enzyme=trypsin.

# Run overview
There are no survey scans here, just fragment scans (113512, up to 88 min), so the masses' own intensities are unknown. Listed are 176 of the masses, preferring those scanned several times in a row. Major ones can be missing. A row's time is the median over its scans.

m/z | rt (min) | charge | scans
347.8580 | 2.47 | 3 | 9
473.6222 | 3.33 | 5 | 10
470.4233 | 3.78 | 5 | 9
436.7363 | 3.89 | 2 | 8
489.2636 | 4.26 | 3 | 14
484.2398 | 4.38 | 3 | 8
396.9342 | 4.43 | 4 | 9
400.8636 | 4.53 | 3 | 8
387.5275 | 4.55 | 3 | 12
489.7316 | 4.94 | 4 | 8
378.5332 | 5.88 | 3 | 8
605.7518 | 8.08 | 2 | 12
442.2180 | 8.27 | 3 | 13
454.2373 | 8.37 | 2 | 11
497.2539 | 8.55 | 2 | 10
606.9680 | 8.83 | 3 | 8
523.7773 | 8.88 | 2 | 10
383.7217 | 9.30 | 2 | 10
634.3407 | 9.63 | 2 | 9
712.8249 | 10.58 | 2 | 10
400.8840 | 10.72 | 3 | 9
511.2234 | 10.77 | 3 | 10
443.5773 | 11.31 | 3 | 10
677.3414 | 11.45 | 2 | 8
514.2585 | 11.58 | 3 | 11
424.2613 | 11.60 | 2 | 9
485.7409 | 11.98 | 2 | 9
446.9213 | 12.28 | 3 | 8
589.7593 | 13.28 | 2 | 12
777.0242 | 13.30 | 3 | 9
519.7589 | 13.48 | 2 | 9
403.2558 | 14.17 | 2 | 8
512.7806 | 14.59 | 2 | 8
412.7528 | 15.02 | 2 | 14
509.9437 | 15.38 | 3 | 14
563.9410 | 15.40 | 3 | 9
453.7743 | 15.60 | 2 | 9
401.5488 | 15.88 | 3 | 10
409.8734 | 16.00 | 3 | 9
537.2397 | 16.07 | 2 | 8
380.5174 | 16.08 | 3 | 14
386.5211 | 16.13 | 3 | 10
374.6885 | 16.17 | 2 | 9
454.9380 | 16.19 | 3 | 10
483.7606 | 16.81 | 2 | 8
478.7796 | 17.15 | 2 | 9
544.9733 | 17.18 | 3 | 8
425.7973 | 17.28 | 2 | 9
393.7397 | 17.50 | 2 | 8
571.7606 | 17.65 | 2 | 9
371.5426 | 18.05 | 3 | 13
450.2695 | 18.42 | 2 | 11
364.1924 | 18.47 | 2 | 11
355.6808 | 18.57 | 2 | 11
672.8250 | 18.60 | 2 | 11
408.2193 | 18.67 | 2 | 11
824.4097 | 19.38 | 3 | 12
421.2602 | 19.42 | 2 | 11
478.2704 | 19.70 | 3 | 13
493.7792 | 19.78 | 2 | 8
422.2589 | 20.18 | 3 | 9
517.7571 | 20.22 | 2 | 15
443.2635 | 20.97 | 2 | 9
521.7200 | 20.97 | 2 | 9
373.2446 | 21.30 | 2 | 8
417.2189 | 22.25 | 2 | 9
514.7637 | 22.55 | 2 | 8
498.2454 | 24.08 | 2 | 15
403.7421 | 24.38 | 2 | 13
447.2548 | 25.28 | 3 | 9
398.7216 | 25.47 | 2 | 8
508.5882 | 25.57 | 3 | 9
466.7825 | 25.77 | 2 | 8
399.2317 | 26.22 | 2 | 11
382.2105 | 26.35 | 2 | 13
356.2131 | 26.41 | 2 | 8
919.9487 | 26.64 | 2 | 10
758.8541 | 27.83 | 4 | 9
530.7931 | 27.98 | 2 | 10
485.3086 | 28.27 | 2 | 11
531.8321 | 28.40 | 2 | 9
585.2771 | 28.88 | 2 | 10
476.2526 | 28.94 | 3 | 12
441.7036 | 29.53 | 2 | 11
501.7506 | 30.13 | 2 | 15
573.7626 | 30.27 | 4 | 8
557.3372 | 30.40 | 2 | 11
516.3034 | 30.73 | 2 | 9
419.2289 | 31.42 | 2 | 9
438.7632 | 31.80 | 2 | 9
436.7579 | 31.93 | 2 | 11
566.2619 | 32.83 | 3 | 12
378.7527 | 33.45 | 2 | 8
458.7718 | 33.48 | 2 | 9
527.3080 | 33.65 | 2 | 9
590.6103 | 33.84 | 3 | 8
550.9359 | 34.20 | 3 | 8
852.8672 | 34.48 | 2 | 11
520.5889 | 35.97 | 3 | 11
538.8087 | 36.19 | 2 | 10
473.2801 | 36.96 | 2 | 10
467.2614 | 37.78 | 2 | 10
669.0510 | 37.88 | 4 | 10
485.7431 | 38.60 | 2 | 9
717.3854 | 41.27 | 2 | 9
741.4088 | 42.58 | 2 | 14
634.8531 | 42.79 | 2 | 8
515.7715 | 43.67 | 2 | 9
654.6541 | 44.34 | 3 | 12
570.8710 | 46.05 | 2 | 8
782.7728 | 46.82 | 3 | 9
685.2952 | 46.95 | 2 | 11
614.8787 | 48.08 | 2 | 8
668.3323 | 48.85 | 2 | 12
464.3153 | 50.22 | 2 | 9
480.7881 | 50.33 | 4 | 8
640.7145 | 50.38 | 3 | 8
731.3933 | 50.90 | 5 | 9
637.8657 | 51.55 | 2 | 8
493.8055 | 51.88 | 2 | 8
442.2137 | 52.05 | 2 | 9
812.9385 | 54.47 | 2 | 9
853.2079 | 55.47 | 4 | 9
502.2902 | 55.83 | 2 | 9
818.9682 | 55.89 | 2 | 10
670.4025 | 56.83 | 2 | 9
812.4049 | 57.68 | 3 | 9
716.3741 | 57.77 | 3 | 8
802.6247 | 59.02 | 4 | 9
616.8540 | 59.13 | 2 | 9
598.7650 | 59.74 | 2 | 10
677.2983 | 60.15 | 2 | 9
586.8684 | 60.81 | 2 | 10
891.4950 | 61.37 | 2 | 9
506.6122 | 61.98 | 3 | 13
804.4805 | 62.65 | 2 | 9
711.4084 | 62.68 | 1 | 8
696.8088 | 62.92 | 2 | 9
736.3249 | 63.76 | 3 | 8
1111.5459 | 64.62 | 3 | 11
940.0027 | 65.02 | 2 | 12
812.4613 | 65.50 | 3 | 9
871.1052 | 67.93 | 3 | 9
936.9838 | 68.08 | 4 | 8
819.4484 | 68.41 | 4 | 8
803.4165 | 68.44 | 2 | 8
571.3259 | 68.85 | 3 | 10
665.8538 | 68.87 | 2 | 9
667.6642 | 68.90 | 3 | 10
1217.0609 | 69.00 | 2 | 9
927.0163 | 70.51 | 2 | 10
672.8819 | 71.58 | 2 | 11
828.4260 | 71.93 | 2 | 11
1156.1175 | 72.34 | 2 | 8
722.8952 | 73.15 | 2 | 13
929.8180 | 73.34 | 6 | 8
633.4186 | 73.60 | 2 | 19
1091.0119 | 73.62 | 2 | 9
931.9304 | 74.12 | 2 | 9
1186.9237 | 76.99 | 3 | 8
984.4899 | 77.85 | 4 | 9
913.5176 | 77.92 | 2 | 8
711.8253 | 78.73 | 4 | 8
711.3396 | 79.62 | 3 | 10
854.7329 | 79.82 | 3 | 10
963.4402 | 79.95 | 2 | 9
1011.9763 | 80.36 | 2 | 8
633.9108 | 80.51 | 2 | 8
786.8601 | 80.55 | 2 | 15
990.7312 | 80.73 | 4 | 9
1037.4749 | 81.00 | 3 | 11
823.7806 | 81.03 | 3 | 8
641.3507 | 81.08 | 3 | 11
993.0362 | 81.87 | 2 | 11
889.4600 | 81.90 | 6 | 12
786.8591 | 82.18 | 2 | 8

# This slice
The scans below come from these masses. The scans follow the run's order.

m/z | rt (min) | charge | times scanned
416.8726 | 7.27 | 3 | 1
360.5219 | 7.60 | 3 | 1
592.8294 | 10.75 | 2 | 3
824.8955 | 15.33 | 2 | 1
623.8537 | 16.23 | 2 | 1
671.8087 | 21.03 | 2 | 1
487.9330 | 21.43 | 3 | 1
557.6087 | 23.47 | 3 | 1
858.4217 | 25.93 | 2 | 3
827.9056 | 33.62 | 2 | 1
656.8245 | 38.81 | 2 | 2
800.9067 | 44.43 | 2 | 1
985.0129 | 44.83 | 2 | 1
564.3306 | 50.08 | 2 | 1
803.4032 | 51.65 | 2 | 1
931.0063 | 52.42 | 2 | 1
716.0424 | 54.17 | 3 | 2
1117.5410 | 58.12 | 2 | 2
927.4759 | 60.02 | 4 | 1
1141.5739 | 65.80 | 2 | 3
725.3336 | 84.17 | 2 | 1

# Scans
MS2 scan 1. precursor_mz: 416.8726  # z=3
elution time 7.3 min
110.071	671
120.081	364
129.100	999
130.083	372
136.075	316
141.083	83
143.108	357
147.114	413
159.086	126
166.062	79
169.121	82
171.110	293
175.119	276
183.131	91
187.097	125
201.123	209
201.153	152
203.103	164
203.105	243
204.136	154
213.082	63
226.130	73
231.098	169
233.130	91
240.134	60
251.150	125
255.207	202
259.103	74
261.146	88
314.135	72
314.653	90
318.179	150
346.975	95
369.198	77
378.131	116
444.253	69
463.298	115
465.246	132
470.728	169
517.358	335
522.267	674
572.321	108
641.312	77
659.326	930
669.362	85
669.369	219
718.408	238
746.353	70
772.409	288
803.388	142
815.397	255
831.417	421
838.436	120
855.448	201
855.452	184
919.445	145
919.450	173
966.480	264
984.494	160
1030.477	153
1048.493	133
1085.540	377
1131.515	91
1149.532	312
Candidates:
1. VTEM[+15.9949]IHGFGGGK (confidence 0.99)
What each peak is: {"110.07": "Imm-H", "120.08": "Imm-F", "147.11": "y1+", "201.12": "b2+", "204.14": "y2+", "233.13": "y5++", "318.18": "y4+", "378.13": "int TEM[+15.9949]", "465.25": "y5+", "522.27": "y6+", "659.33": "y7+", "772.41": "y8+", "855.45": "y9-CH4SO+", "919.45": "y9+", "984.49": "y10-CH4SO+", "1030.48": "y10-H2O+", "1048.49": "y10+", "1085.54": "y11-CH4SO+", "1131.52": "y11-H2O+", "1149.53": "y11+"}

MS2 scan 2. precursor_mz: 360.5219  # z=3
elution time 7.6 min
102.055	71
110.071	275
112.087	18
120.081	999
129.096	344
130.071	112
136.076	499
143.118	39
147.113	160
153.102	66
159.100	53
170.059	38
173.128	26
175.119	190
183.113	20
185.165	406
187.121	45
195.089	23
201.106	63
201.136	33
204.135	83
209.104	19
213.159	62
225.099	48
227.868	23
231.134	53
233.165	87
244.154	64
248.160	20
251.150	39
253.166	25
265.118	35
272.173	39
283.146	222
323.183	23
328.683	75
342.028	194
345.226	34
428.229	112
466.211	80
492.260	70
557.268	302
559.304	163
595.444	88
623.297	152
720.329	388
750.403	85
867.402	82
Candidates:
1. VIFYESHGK (confidence 0.99)
What each peak is: {"102.06": "Imm-E", "110.07": "Imm-H", "120.08": "Imm-F", "136.08": "Imm-Y", "147.11": "y1+", "185.17": "a2+", "195.09": "int HG", "204.14": "y2+", "213.16": "b2+", "225.10": "int SH", "323.18": "y3-H2O+", "428.23": "y4+", "557.27": "y5+", "720.33": "y6+", "867.40": "y7+"}

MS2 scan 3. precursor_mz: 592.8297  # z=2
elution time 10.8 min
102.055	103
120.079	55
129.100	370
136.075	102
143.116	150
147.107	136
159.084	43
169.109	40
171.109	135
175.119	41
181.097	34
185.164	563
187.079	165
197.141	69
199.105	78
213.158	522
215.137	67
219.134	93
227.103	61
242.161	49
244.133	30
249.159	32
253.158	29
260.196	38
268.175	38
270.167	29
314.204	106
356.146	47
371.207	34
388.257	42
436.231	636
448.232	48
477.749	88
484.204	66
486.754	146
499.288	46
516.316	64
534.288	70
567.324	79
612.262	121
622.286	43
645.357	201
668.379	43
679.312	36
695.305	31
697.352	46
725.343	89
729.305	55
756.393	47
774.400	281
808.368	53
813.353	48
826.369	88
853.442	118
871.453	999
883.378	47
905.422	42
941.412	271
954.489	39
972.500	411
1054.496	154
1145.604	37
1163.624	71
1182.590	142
Candidates:
1. VLTPEEQQLK (confidence 0.99)
What each peak is: {"102.06": "Imm-E", "185.16": "a2+", "213.16": "b2+", "227.10": "int PE", "260.20": "y2+", "314.20": "b3+", "356.15": "int PEE", "388.26": "y3+", "436.23": "y7++", "477.75": "y8-H2O++", "484.20": "int PEEQ", "486.75": "y8++", "499.29": "y4-NH3+", "516.32": "y4+", "534.29": "y9-H2O++", "612.26": "int PEEQQ", "645.36": "y5+", "725.34": "int PEEQQL", "756.39": "y6-H2O+", "774.40": "y6+", "853.44": "y7-H2O+", "871.45": "y7+", "954.49": "y8-H2O+", "972.50": "y8+"}

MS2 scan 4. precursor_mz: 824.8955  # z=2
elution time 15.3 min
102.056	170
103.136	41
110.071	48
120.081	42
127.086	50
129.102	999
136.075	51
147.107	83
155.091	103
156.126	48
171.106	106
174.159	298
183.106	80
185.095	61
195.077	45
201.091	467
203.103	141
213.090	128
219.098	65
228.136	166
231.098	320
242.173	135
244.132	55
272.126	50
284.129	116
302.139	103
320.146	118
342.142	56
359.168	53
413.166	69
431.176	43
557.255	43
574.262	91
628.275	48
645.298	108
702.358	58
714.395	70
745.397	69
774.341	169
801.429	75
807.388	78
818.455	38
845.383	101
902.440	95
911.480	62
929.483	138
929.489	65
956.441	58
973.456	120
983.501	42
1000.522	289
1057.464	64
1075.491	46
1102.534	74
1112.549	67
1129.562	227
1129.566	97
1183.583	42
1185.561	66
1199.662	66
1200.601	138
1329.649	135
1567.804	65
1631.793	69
Candidates:
1. NLKPFNSQAEAETEA (confidence 0.99)
What each peak is: {"102.06": "Imm-E", "120.08": "Imm-F", "219.10": "y2+", "228.14": "b2+", "272.13": "int AEA", "302.14": "y3-H2O+", "320.15": "y3+", "431.18": "y4-H2O+", "574.26": "int PFNSQ", "645.30": "int PFNSQA", "714.40": "b6+", "801.43": "b7+", "911.48": "b8-H2O+", "929.48": "b8+", "983.50": "b9-NH3+", "1000.52": "b9+", "1112.55": "b10-NH3+", "1129.56": "b10+", "1183.58": "b11-NH3+", "1200.60": "b11+", "1329.65": "b12+"}

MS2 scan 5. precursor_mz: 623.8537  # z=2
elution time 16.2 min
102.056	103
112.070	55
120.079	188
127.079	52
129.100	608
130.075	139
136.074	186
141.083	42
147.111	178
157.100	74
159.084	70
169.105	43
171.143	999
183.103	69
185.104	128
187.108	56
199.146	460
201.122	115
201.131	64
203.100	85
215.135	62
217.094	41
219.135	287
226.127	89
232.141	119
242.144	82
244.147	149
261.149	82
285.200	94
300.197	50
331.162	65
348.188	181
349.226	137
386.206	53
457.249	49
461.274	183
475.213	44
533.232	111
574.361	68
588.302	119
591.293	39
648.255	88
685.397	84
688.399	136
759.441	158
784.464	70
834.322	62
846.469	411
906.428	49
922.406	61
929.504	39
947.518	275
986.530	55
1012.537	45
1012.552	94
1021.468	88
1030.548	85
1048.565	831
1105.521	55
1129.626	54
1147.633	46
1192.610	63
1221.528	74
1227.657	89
Candidates:
1. VVTTSANILSNK (confidence 0.99)
What each peak is: {"147.11": "y1+", "199.15": "b2+", "300.20": "b3+", "331.16": "y3-NH3+", "348.19": "y3+", "386.21": "int SANI", "461.27": "y4+", "574.36": "y5+", "688.40": "y6+", "759.44": "y7+", "846.47": "y8+", "929.50": "y9-H2O+", "947.52": "y9+", "1030.55": "y10-H2O+", "1048.57": "y10+", "1129.63": "y11-H2O+", "1147.63": "y11+"}

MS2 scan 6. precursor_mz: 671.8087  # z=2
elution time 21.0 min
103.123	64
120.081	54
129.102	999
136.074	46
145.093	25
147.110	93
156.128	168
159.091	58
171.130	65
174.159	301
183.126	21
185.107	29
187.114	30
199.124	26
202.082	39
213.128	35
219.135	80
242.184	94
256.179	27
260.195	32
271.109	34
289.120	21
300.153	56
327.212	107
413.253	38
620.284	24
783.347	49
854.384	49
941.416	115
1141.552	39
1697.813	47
Candidates:
1. SNSLSAYMEANR (confidence 0.90)
What each peak is: {"136.07": "Imm-Y", "202.08": "b2+", "271.11": "b3-H2O+", "620.28": "y5+", "783.35": "y6+", "854.38": "b8+", "941.42": "y8+"}

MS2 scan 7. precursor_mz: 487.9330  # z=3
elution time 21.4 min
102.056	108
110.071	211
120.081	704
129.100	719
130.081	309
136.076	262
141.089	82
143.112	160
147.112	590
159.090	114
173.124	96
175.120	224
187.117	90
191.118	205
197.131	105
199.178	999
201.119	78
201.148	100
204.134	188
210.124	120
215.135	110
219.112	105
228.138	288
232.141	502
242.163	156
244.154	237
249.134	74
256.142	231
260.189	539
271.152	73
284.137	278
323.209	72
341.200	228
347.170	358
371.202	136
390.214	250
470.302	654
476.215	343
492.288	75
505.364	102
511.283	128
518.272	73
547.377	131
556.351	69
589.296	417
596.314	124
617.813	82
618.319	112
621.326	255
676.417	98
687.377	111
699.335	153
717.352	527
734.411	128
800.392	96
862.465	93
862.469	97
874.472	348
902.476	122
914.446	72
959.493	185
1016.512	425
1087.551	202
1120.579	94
Candidates: no reliable match

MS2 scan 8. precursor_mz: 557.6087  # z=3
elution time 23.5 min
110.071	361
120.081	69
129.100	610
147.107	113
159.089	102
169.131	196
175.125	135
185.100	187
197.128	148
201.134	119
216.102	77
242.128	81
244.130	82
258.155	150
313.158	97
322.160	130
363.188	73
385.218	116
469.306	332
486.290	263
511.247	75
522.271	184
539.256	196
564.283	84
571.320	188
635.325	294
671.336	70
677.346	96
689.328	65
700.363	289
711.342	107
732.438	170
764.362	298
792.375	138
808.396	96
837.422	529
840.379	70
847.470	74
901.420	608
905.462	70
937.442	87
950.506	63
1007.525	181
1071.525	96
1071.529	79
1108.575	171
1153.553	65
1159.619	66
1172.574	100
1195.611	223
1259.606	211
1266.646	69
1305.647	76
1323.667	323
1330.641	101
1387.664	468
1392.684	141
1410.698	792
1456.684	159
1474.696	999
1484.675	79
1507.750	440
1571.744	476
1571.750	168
Candidates:
1. VPSGASTGIHEALEM[+15.9949]R (confidence 0.99)
What each peak is: {"110.07": "Imm-H", "169.13": "a2+", "197.13": "b2+", "258.16": "y2-CH4SO+", "564.28": "y4+", "571.32": "y5-CH4SO+", "635.33": "y5+", "700.36": "y6-CH4SO+", "764.36": "y6+", "837.42": "y7-CH4SO+", "901.42": "y7+", "950.51": "y8-CH4SO+", "1007.53": "y9-CH4SO+", "1071.53": "y9+", "1108.58": "y10-CH4SO+", "1172.57": "y10+", "1195.61": "y11-CH4SO+", "1259.61": "y11+", "1266.65": "y12-CH4SO+", "1323.67": "y13-CH4SO+", "1330.64": "y12+", "1387.66": "y13+", "1410.70": "y14-CH4SO+", "1456.68": "y14-H2O+", "1474.70": "y14+", "1507.75": "y15-CH4SO+", "1571.75": "y15+"}

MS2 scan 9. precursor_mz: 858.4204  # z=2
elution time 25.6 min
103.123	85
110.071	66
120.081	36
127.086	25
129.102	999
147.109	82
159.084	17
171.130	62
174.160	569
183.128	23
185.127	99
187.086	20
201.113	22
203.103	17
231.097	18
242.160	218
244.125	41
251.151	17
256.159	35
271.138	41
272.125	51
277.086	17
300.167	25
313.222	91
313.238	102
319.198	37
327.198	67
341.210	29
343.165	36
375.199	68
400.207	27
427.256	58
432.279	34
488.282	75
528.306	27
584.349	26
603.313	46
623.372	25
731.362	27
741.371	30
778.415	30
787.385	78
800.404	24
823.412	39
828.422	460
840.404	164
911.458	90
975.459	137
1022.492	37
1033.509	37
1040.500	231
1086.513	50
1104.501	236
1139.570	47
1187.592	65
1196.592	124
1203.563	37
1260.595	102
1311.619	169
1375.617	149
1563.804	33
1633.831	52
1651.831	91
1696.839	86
Candidates:
1. LAGVDGVEM[+15.9949]PQDIAER (confidence 0.99)
What each peak is: {"185.13": "b2+", "272.13": "int GVD", "375.20": "y3+", "488.28": "y4+", "603.31": "y5+", "731.36": "y6+", "741.37": "b8+", "828.42": "y7+", "911.46": "y8-CH4SO+", "975.46": "y8+", "1040.50": "y9-CH4SO+", "1104.50": "y9+", "1139.57": "y10-CH4SO+", "1196.59": "y11-CH4SO+", "1203.56": "y10+", "1260.60": "y11+", "1311.62": "y12-CH4SO+", "1375.62": "y12+"}

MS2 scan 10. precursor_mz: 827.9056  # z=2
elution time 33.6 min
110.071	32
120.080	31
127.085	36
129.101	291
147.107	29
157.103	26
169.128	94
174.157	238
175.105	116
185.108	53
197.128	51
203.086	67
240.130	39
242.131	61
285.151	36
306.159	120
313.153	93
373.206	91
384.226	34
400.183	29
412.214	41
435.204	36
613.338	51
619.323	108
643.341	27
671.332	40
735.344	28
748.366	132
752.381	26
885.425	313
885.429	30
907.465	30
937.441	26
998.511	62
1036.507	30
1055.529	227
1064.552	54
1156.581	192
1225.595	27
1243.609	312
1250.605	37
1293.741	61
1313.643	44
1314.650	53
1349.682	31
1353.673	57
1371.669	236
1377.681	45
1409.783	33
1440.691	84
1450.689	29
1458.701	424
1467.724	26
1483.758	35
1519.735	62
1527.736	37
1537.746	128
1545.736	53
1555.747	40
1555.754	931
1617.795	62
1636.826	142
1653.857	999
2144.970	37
Compared with scan 8, the neutral mass is about 16.01 Da lighter. Shared peaks include scan 8's b2+. Shifted by that mass: that scan's y5+ to 619.32, y6+ to 748.37, y7+ to 885.43, y9+ to 1055.53, y10+ to 1156.58.
Candidates:
1. VPSGASTGIHEALEMR (confidence 0.90)
What each peak is: {"110.07": "Imm-H", "197.13": "b2+", "306.16": "y2+", "313.15": "int PSGA", "384.23": "a5+", "400.18": "int PSGAS", "412.21": "b5+", "435.20": "y3+", "619.32": "y5+", "748.37": "y6+", "885.43": "y7+", "907.47": "b10+", "998.51": "y8+", "1036.51": "b11+", "1055.53": "y9+", "1156.58": "y10+", "1225.60": "y11-H2O+", "1243.61": "y11+", "1314.65": "y12+", "1349.68": "b14+", "1371.67": "y13+", "1440.69": "y14-H2O+", "1458.70": "y14+", "1537.75": "y15-H2O+", "1555.75": "y15+"}

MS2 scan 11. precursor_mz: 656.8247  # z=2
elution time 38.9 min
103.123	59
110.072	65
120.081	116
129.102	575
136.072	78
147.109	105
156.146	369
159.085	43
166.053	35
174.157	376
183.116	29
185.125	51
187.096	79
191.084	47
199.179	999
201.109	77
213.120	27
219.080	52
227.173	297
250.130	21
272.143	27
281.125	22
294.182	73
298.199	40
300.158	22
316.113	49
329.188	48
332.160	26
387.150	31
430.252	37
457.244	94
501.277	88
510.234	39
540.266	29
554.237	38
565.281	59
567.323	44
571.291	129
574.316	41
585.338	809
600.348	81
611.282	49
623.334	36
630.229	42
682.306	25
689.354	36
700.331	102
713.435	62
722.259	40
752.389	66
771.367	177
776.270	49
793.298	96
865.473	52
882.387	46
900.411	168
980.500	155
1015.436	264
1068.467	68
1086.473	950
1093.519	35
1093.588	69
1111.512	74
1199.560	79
Candidates:
1. LIADEAENYFK (confidence 0.99)
What each peak is: {"120.08": "Imm-F", "129.10": "y1-H2O+", "199.18": "a2+", "227.17": "b2+", "294.18": "y2+", "300.16": "int IAD", "316.11": "int ADE", "387.15": "int ADEA", "457.24": "y3+", "571.29": "y4+", "700.33": "y5+", "771.37": "y6+", "900.41": "y7+", "1015.44": "y8+", "1068.47": "y9-H2O+", "1086.47": "y9+", "1199.56": "y10+"}

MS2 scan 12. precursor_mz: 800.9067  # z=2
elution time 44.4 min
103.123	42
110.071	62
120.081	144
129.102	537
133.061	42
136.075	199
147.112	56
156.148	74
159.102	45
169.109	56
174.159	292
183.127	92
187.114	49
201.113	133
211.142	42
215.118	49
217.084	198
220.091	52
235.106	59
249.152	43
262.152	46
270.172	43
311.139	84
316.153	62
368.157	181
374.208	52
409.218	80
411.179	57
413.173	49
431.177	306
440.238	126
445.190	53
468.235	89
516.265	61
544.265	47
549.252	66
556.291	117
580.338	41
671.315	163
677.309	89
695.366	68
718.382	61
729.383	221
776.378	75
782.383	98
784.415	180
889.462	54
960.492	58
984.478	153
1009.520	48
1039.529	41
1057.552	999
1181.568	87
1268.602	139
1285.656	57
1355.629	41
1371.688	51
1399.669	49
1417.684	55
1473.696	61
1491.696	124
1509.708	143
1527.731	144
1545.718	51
Candidates:
1. TDVDIPALVQADSEK (confidence 0.99)
What each peak is: {"129.10": "y1-H2O+", "147.11": "y1+", "217.08": "b2+", "316.15": "b3+", "431.18": "b4+", "516.27": "a5+", "544.27": "b5+", "549.25": "y5+", "677.31": "y6+", "776.38": "y7+", "889.46": "y8+", "960.49": "y9+", "1039.53": "y10-H2O+", "1057.55": "y10+", "1285.66": "y12+"}

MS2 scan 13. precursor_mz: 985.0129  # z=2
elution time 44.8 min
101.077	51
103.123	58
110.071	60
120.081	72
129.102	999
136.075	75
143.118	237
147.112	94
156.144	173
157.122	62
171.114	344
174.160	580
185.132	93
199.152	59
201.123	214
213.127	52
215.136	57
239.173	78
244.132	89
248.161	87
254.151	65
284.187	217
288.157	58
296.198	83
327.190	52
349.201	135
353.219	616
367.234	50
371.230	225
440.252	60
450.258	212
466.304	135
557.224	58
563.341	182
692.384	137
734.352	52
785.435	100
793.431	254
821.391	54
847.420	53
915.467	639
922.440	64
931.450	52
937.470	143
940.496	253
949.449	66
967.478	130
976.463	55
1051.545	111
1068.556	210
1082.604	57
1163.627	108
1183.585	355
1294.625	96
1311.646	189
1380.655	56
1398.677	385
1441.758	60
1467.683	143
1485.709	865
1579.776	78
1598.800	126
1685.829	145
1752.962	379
Candidates:
1. AVISISSQDQFTELTTTK (confidence 0.99)
What each peak is: {"120.08": "Imm-F", "129.10": "y1-H2O+", "143.12": "a2+", "147.11": "y1+", "171.11": "b2+", "201.12": "int IS", "248.16": "y2+", "288.16": "int SIS", "353.22": "b4-H2O+", "371.23": "b4+", "450.26": "y4+", "466.30": "b5-H2O+", "563.34": "y5+", "692.38": "y6+", "734.35": "y13-H2O++", "793.43": "y7+", "940.50": "y8+", "1068.56": "y9+", "1183.59": "y10+", "1294.63": "y11-NH3+", "1311.65": "y11+", "1380.66": "y12-H2O+", "1398.68": "y12+", "1485.71": "y13+", "1598.80": "y14+", "1685.83": "y15+"}

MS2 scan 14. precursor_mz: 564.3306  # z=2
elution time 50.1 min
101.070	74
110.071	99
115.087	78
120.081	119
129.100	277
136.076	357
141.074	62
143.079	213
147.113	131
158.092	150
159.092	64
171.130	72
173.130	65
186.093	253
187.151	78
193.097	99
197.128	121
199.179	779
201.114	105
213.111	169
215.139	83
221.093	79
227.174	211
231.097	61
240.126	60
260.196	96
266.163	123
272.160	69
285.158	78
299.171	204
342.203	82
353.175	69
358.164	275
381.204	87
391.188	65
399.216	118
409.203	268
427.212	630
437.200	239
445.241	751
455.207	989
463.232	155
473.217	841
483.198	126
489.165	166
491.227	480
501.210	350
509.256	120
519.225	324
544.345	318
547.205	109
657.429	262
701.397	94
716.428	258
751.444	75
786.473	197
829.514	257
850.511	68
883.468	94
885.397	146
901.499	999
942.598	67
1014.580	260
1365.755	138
Candidates:
1. LLDELVGQLK (confidence 0.90)
What each peak is: {"101.07": "Imm-Q", "147.11": "y1+", "199.18": "a2+", "227.17": "b2+", "260.20": "y2+", "285.16": "int VGQ", "299.17": "int GQL", "342.20": "b3+", "544.35": "y5+", "657.43": "y6+", "786.47": "y7+", "901.50": "y8+", "1014.58": "y9+"}

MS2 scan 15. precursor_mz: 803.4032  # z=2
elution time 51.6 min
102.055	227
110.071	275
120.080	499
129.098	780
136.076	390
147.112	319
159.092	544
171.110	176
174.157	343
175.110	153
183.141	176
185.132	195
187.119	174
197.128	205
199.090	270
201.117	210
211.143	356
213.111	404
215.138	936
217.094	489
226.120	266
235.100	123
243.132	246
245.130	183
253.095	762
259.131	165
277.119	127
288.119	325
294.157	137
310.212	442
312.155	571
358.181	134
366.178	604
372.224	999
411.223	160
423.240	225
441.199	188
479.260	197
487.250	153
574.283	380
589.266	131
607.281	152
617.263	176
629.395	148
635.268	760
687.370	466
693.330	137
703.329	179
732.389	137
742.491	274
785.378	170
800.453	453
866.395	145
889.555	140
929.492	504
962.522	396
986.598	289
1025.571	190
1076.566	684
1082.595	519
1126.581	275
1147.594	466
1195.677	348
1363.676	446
Candidates:
1. EISEAFEILSDPQK (confidence 0.99)
What each peak is: {"102.06": "a1+", "120.08": "Imm-F", "147.11": "y1+", "215.14": "a2+", "243.13": "b2+", "288.12": "int SEA", "312.16": "b3-H2O+", "372.22": "y3+", "441.20": "b4-H2O+", "487.25": "y4+", "574.28": "y5+", "687.37": "y6+", "800.45": "y7+", "929.49": "y8+", "1076.57": "y9+", "1147.59": "y10+", "1363.68": "y12+"}

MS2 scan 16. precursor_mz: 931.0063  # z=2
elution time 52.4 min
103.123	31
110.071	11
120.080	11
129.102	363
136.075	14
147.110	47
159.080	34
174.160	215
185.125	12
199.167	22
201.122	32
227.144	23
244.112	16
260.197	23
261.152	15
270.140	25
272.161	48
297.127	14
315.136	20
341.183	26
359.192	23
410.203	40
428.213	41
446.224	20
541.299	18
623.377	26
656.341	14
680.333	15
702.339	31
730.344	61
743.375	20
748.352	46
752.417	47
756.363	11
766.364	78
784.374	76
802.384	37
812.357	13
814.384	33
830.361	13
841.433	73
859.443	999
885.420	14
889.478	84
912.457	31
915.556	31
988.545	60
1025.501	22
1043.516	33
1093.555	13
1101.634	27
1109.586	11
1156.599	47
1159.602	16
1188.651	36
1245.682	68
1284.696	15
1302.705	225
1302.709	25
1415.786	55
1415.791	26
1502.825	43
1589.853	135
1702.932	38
Candidates:
1. SAISSLGGSIVHEYSLIK (confidence 0.99)
What each peak is: {"110.07": "Imm-H", "129.10": "y1-H2O+", "136.08": "Imm-Y", "147.11": "y1+", "260.20": "y2+", "272.16": "b3+", "341.18": "b4-H2O+", "359.19": "b4+", "428.21": "b5-H2O+", "446.22": "b5+", "541.30": "b6-H2O+", "623.38": "y5+", "752.42": "y6+", "889.48": "y7+", "988.55": "y8+", "1101.63": "y9+", "1109.59": "b12+", "1188.65": "y10+", "1245.68": "y11+", "1284.70": "y12-H2O+", "1302.71": "y12+", "1415.79": "y13+", "1502.83": "y14+", "1589.85": "y15+", "1702.93": "y16+"}

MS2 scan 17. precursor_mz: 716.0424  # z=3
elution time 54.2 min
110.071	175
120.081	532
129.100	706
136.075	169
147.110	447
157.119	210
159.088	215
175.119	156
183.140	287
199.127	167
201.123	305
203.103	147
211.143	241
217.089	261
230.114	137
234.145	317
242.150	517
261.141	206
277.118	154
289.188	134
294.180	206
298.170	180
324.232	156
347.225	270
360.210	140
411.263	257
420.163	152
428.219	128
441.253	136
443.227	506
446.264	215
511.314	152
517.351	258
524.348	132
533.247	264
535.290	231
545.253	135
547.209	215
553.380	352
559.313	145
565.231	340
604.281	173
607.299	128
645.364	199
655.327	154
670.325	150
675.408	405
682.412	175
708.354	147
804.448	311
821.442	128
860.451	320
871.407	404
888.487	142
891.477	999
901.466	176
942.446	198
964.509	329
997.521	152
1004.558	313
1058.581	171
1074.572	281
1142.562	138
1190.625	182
Candidates:
1. ISPLLSDETDALSETQVLSK (confidence 0.99)
What each peak is: {"147.11": "y1+", "201.12": "b2+", "234.15": "y2+", "347.23": "y3+", "411.26": "b4+", "524.35": "b5+", "655.33": "int PLLSDE", "675.41": "y6+", "804.45": "y7+", "891.48": "y8+", "964.51": "y18-H2O++", "1004.56": "y9+", "1058.58": "y10-NH3+", "1142.56": "b11+", "1190.63": "y11+"}

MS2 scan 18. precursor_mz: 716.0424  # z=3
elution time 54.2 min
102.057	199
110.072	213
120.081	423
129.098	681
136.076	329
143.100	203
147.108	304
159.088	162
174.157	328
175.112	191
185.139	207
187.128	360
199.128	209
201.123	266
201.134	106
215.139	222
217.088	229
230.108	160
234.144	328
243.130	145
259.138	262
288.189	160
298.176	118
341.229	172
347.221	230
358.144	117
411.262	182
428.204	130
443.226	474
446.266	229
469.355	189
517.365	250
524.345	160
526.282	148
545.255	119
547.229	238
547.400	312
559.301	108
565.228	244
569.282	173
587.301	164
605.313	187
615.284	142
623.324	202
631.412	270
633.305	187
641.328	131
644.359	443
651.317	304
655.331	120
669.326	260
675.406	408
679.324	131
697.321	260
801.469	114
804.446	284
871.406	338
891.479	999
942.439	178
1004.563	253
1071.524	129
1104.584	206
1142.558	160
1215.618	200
The same precursor as scan 17 and at about the same time. Recurring here: scan 17's b4+, b5+, b11+, y2+, y6+, y7+, y8+ and y9+.
Candidates:
1. ISPLLSDETDALSETQVLSK (confidence 0.99)
What each peak is: {"102.06": "Imm-E", "201.12": "b2+", "215.14": "y4-NH3++", "234.14": "y2+", "298.18": "b3+", "411.26": "b4+", "524.35": "b5+", "587.30": "y11-NH3++", "655.33": "int PLLSDE", "675.41": "y6+", "804.45": "y7+", "891.48": "y8+", "1004.56": "y9+", "1071.52": "b10+", "1142.56": "b11+"}

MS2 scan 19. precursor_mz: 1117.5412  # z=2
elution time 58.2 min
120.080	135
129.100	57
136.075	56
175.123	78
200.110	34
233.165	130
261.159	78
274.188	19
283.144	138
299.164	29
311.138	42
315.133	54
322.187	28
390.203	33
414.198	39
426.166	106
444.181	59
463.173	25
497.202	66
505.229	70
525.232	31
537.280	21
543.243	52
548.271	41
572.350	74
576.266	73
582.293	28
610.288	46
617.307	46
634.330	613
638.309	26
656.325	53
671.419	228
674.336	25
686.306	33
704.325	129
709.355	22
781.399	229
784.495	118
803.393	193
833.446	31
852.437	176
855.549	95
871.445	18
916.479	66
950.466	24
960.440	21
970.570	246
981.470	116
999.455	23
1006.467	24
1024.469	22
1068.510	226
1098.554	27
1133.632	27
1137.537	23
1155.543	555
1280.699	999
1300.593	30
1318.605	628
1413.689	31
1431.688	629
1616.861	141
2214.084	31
Candidates:
1. FIEDAQVLYSSEAFPTNFR (confidence 0.99)
What each peak is: {"120.08": "Imm-F", "136.08": "Imm-Y", "233.17": "a2+", "261.16": "b2+", "322.19": "y2+", "390.20": "b3+", "414.20": "int DAQV", "505.23": "b4+", "537.28": "y4+", "548.27": "a5+", "576.27": "b5+", "617.31": "y5-NH3+", "634.33": "y5+", "704.33": "b6+", "781.40": "y6+", "803.39": "b7+", "852.44": "y7+", "916.48": "b8+", "981.47": "y8+", "1068.51": "y9+", "1137.54": "y10-H2O+", "1155.54": "y10+", "1300.59": "y11-H2O+", "1318.61": "y11+", "1413.69": "y12-H2O+", "1431.69": "y12+"}

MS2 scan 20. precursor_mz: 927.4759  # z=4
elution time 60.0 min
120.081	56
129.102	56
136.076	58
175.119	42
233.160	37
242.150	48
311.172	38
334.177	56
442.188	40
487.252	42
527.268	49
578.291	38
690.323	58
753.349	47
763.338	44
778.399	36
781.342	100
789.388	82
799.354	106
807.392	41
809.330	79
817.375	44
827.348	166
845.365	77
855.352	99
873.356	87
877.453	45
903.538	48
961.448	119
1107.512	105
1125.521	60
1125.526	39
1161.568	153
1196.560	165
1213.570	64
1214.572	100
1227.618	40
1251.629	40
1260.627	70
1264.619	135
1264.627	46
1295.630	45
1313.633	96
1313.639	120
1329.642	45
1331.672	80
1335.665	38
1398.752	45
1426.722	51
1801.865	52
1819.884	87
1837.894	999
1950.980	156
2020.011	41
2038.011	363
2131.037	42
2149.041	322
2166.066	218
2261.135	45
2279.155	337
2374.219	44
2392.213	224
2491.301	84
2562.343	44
Candidates:
1. YGLAFSSGSATTAVILQSLPQGSHAVSIGDVYGGTHR at M+2 (confidence 0.99)
What each peak is: {"120.08": "Imm-F", "136.08": "Imm-Y", "175.12": "y1+", "242.15": "int LQ", "334.18": "b3+", "527.27": "y5+", "961.45": "y9+", "1125.52": "b12-H2O+", "1161.57": "y11+", "1196.56": "b13-H2O+", "1214.57": "b13+", "1260.63": "y12+", "1295.63": "b14-H2O+", "1313.64": "b14+", "1331.67": "y13+", "1426.72": "b15+", "1819.88": "y18-H2O+", "1837.89": "y18+", "1950.98": "y19+", "2020.01": "y20-H2O+", "2038.01": "y20+", "2149.04": "y21-NH3+", "2166.07": "y21+", "2261.14": "y22-H2O+", "2279.16": "y22+", "2374.22": "b24+", "2392.21": "y23+", "2491.30": "y24+", "2562.34": "y25+"}

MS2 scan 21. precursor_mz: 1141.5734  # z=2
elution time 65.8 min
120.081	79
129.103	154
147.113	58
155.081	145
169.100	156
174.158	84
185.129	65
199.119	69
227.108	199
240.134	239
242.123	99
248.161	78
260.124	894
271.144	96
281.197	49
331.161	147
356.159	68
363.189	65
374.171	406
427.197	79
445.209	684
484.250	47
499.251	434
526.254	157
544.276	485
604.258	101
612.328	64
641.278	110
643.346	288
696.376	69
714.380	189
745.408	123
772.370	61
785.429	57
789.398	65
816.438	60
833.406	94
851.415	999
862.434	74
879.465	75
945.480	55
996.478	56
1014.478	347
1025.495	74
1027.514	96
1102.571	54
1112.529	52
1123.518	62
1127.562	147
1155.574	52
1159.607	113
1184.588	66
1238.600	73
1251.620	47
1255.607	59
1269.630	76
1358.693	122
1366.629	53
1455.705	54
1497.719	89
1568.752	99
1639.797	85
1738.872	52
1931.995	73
Candidates:
1. [+26.0157]-EAFAVVAANQQLYPLDYDTK (confidence 0.90)
What each peak is: {"120.08": "Imm-F", "129.10": "y1-H2O+", "147.11": "y1+", "248.16": "y2+", "356.16": "b3-H2O+", "363.19": "y3+", "374.17": "b3+", "427.20": "b4-H2O+", "445.21": "b4+", "484.25": "int NQQL", "526.25": "y4+", "544.28": "b5+", "604.26": "int PLDYD", "641.28": "y5+", "643.35": "b6+", "696.38": "b7-H2O+", "714.38": "b7+", "833.41": "y7-H2O+", "851.42": "y7+", "996.48": "y8-H2O+", "1014.48": "y8+", "1027.51": "b10+", "1127.56": "y9+", "1155.57": "b11+", "1238.60": "y10-NH3+", "1255.61": "y10+", "1497.72": "y12+", "1568.75": "y13+", "1639.80": "y14+", "1738.87": "y15+"}

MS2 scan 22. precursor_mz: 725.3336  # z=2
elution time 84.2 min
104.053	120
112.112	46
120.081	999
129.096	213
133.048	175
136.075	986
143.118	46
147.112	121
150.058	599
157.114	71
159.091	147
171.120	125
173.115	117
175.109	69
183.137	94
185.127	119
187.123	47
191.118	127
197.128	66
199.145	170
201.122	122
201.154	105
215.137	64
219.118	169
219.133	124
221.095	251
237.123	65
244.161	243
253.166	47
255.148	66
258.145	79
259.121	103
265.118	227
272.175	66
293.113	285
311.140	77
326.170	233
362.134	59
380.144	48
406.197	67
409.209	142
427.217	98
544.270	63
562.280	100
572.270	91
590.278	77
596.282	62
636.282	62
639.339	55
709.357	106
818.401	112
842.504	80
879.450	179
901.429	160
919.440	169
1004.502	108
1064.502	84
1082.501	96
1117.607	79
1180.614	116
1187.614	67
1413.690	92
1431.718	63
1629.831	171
Candidates:
1. YELSPLDTYFAM (confidence 0.99)
What each peak is: {"104.05": "Imm-M", "120.08": "Imm-F", "136.08": "Imm-Y", "150.06": "y1+", "201.12": "int LS", "221.10": "y2+", "265.12": "a2+", "293.11": "b2+", "311.14": "int YF", "326.17": "int PLD", "362.13": "int DTY-H2O", "380.14": "int DTY", "406.20": "b3+", "427.22": "int ELSP", "572.27": "b5-H2O+", "590.28": "b5+", "901.43": "b8-H2O+", "919.44": "b8+", "1064.50": "b9-H2O+", "1082.50": "b9+"}

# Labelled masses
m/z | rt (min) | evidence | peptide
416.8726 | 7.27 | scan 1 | VTEM[+15.9949]IHGFGGGK
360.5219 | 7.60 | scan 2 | VIFYESHGK
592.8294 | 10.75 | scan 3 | VLTPEEQQLK
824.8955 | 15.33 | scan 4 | NLKPFNSQAEAETEA
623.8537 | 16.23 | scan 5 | VVTTSANILSNK
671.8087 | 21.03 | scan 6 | SNSLSAYMEANR
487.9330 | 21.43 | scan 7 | unknown
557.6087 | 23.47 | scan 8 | VPSGASTGIHEALEM[+15.9949]R
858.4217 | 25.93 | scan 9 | LAGVDGVEM[+15.9949]PQDIAER
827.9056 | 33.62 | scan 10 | VPSGASTGIHEALEMR
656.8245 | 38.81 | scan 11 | LIADEAENYFK
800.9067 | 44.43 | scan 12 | TDVDIPALVQADSEK
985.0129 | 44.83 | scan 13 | AVISISSQDQFTELTTTK
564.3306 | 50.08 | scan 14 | LLDELVGQLK
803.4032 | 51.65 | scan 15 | EISEAFEILSDPQK
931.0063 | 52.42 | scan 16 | SAISSLGGSIVHEYSLIK
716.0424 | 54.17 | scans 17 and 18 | ISPLLSDETDALSETQVLSK
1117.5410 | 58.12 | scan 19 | FIEDAQVLYSSEAFPTNFR
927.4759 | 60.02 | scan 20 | YGLAFSSGSATTAVILQSLPQGSHAVSIGDVYGGTHR at M+2
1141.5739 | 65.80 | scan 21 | [+26.0157]-EAFAVVAANQQLYPLDYDTK
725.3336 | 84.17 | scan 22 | YELSPLDTYFAM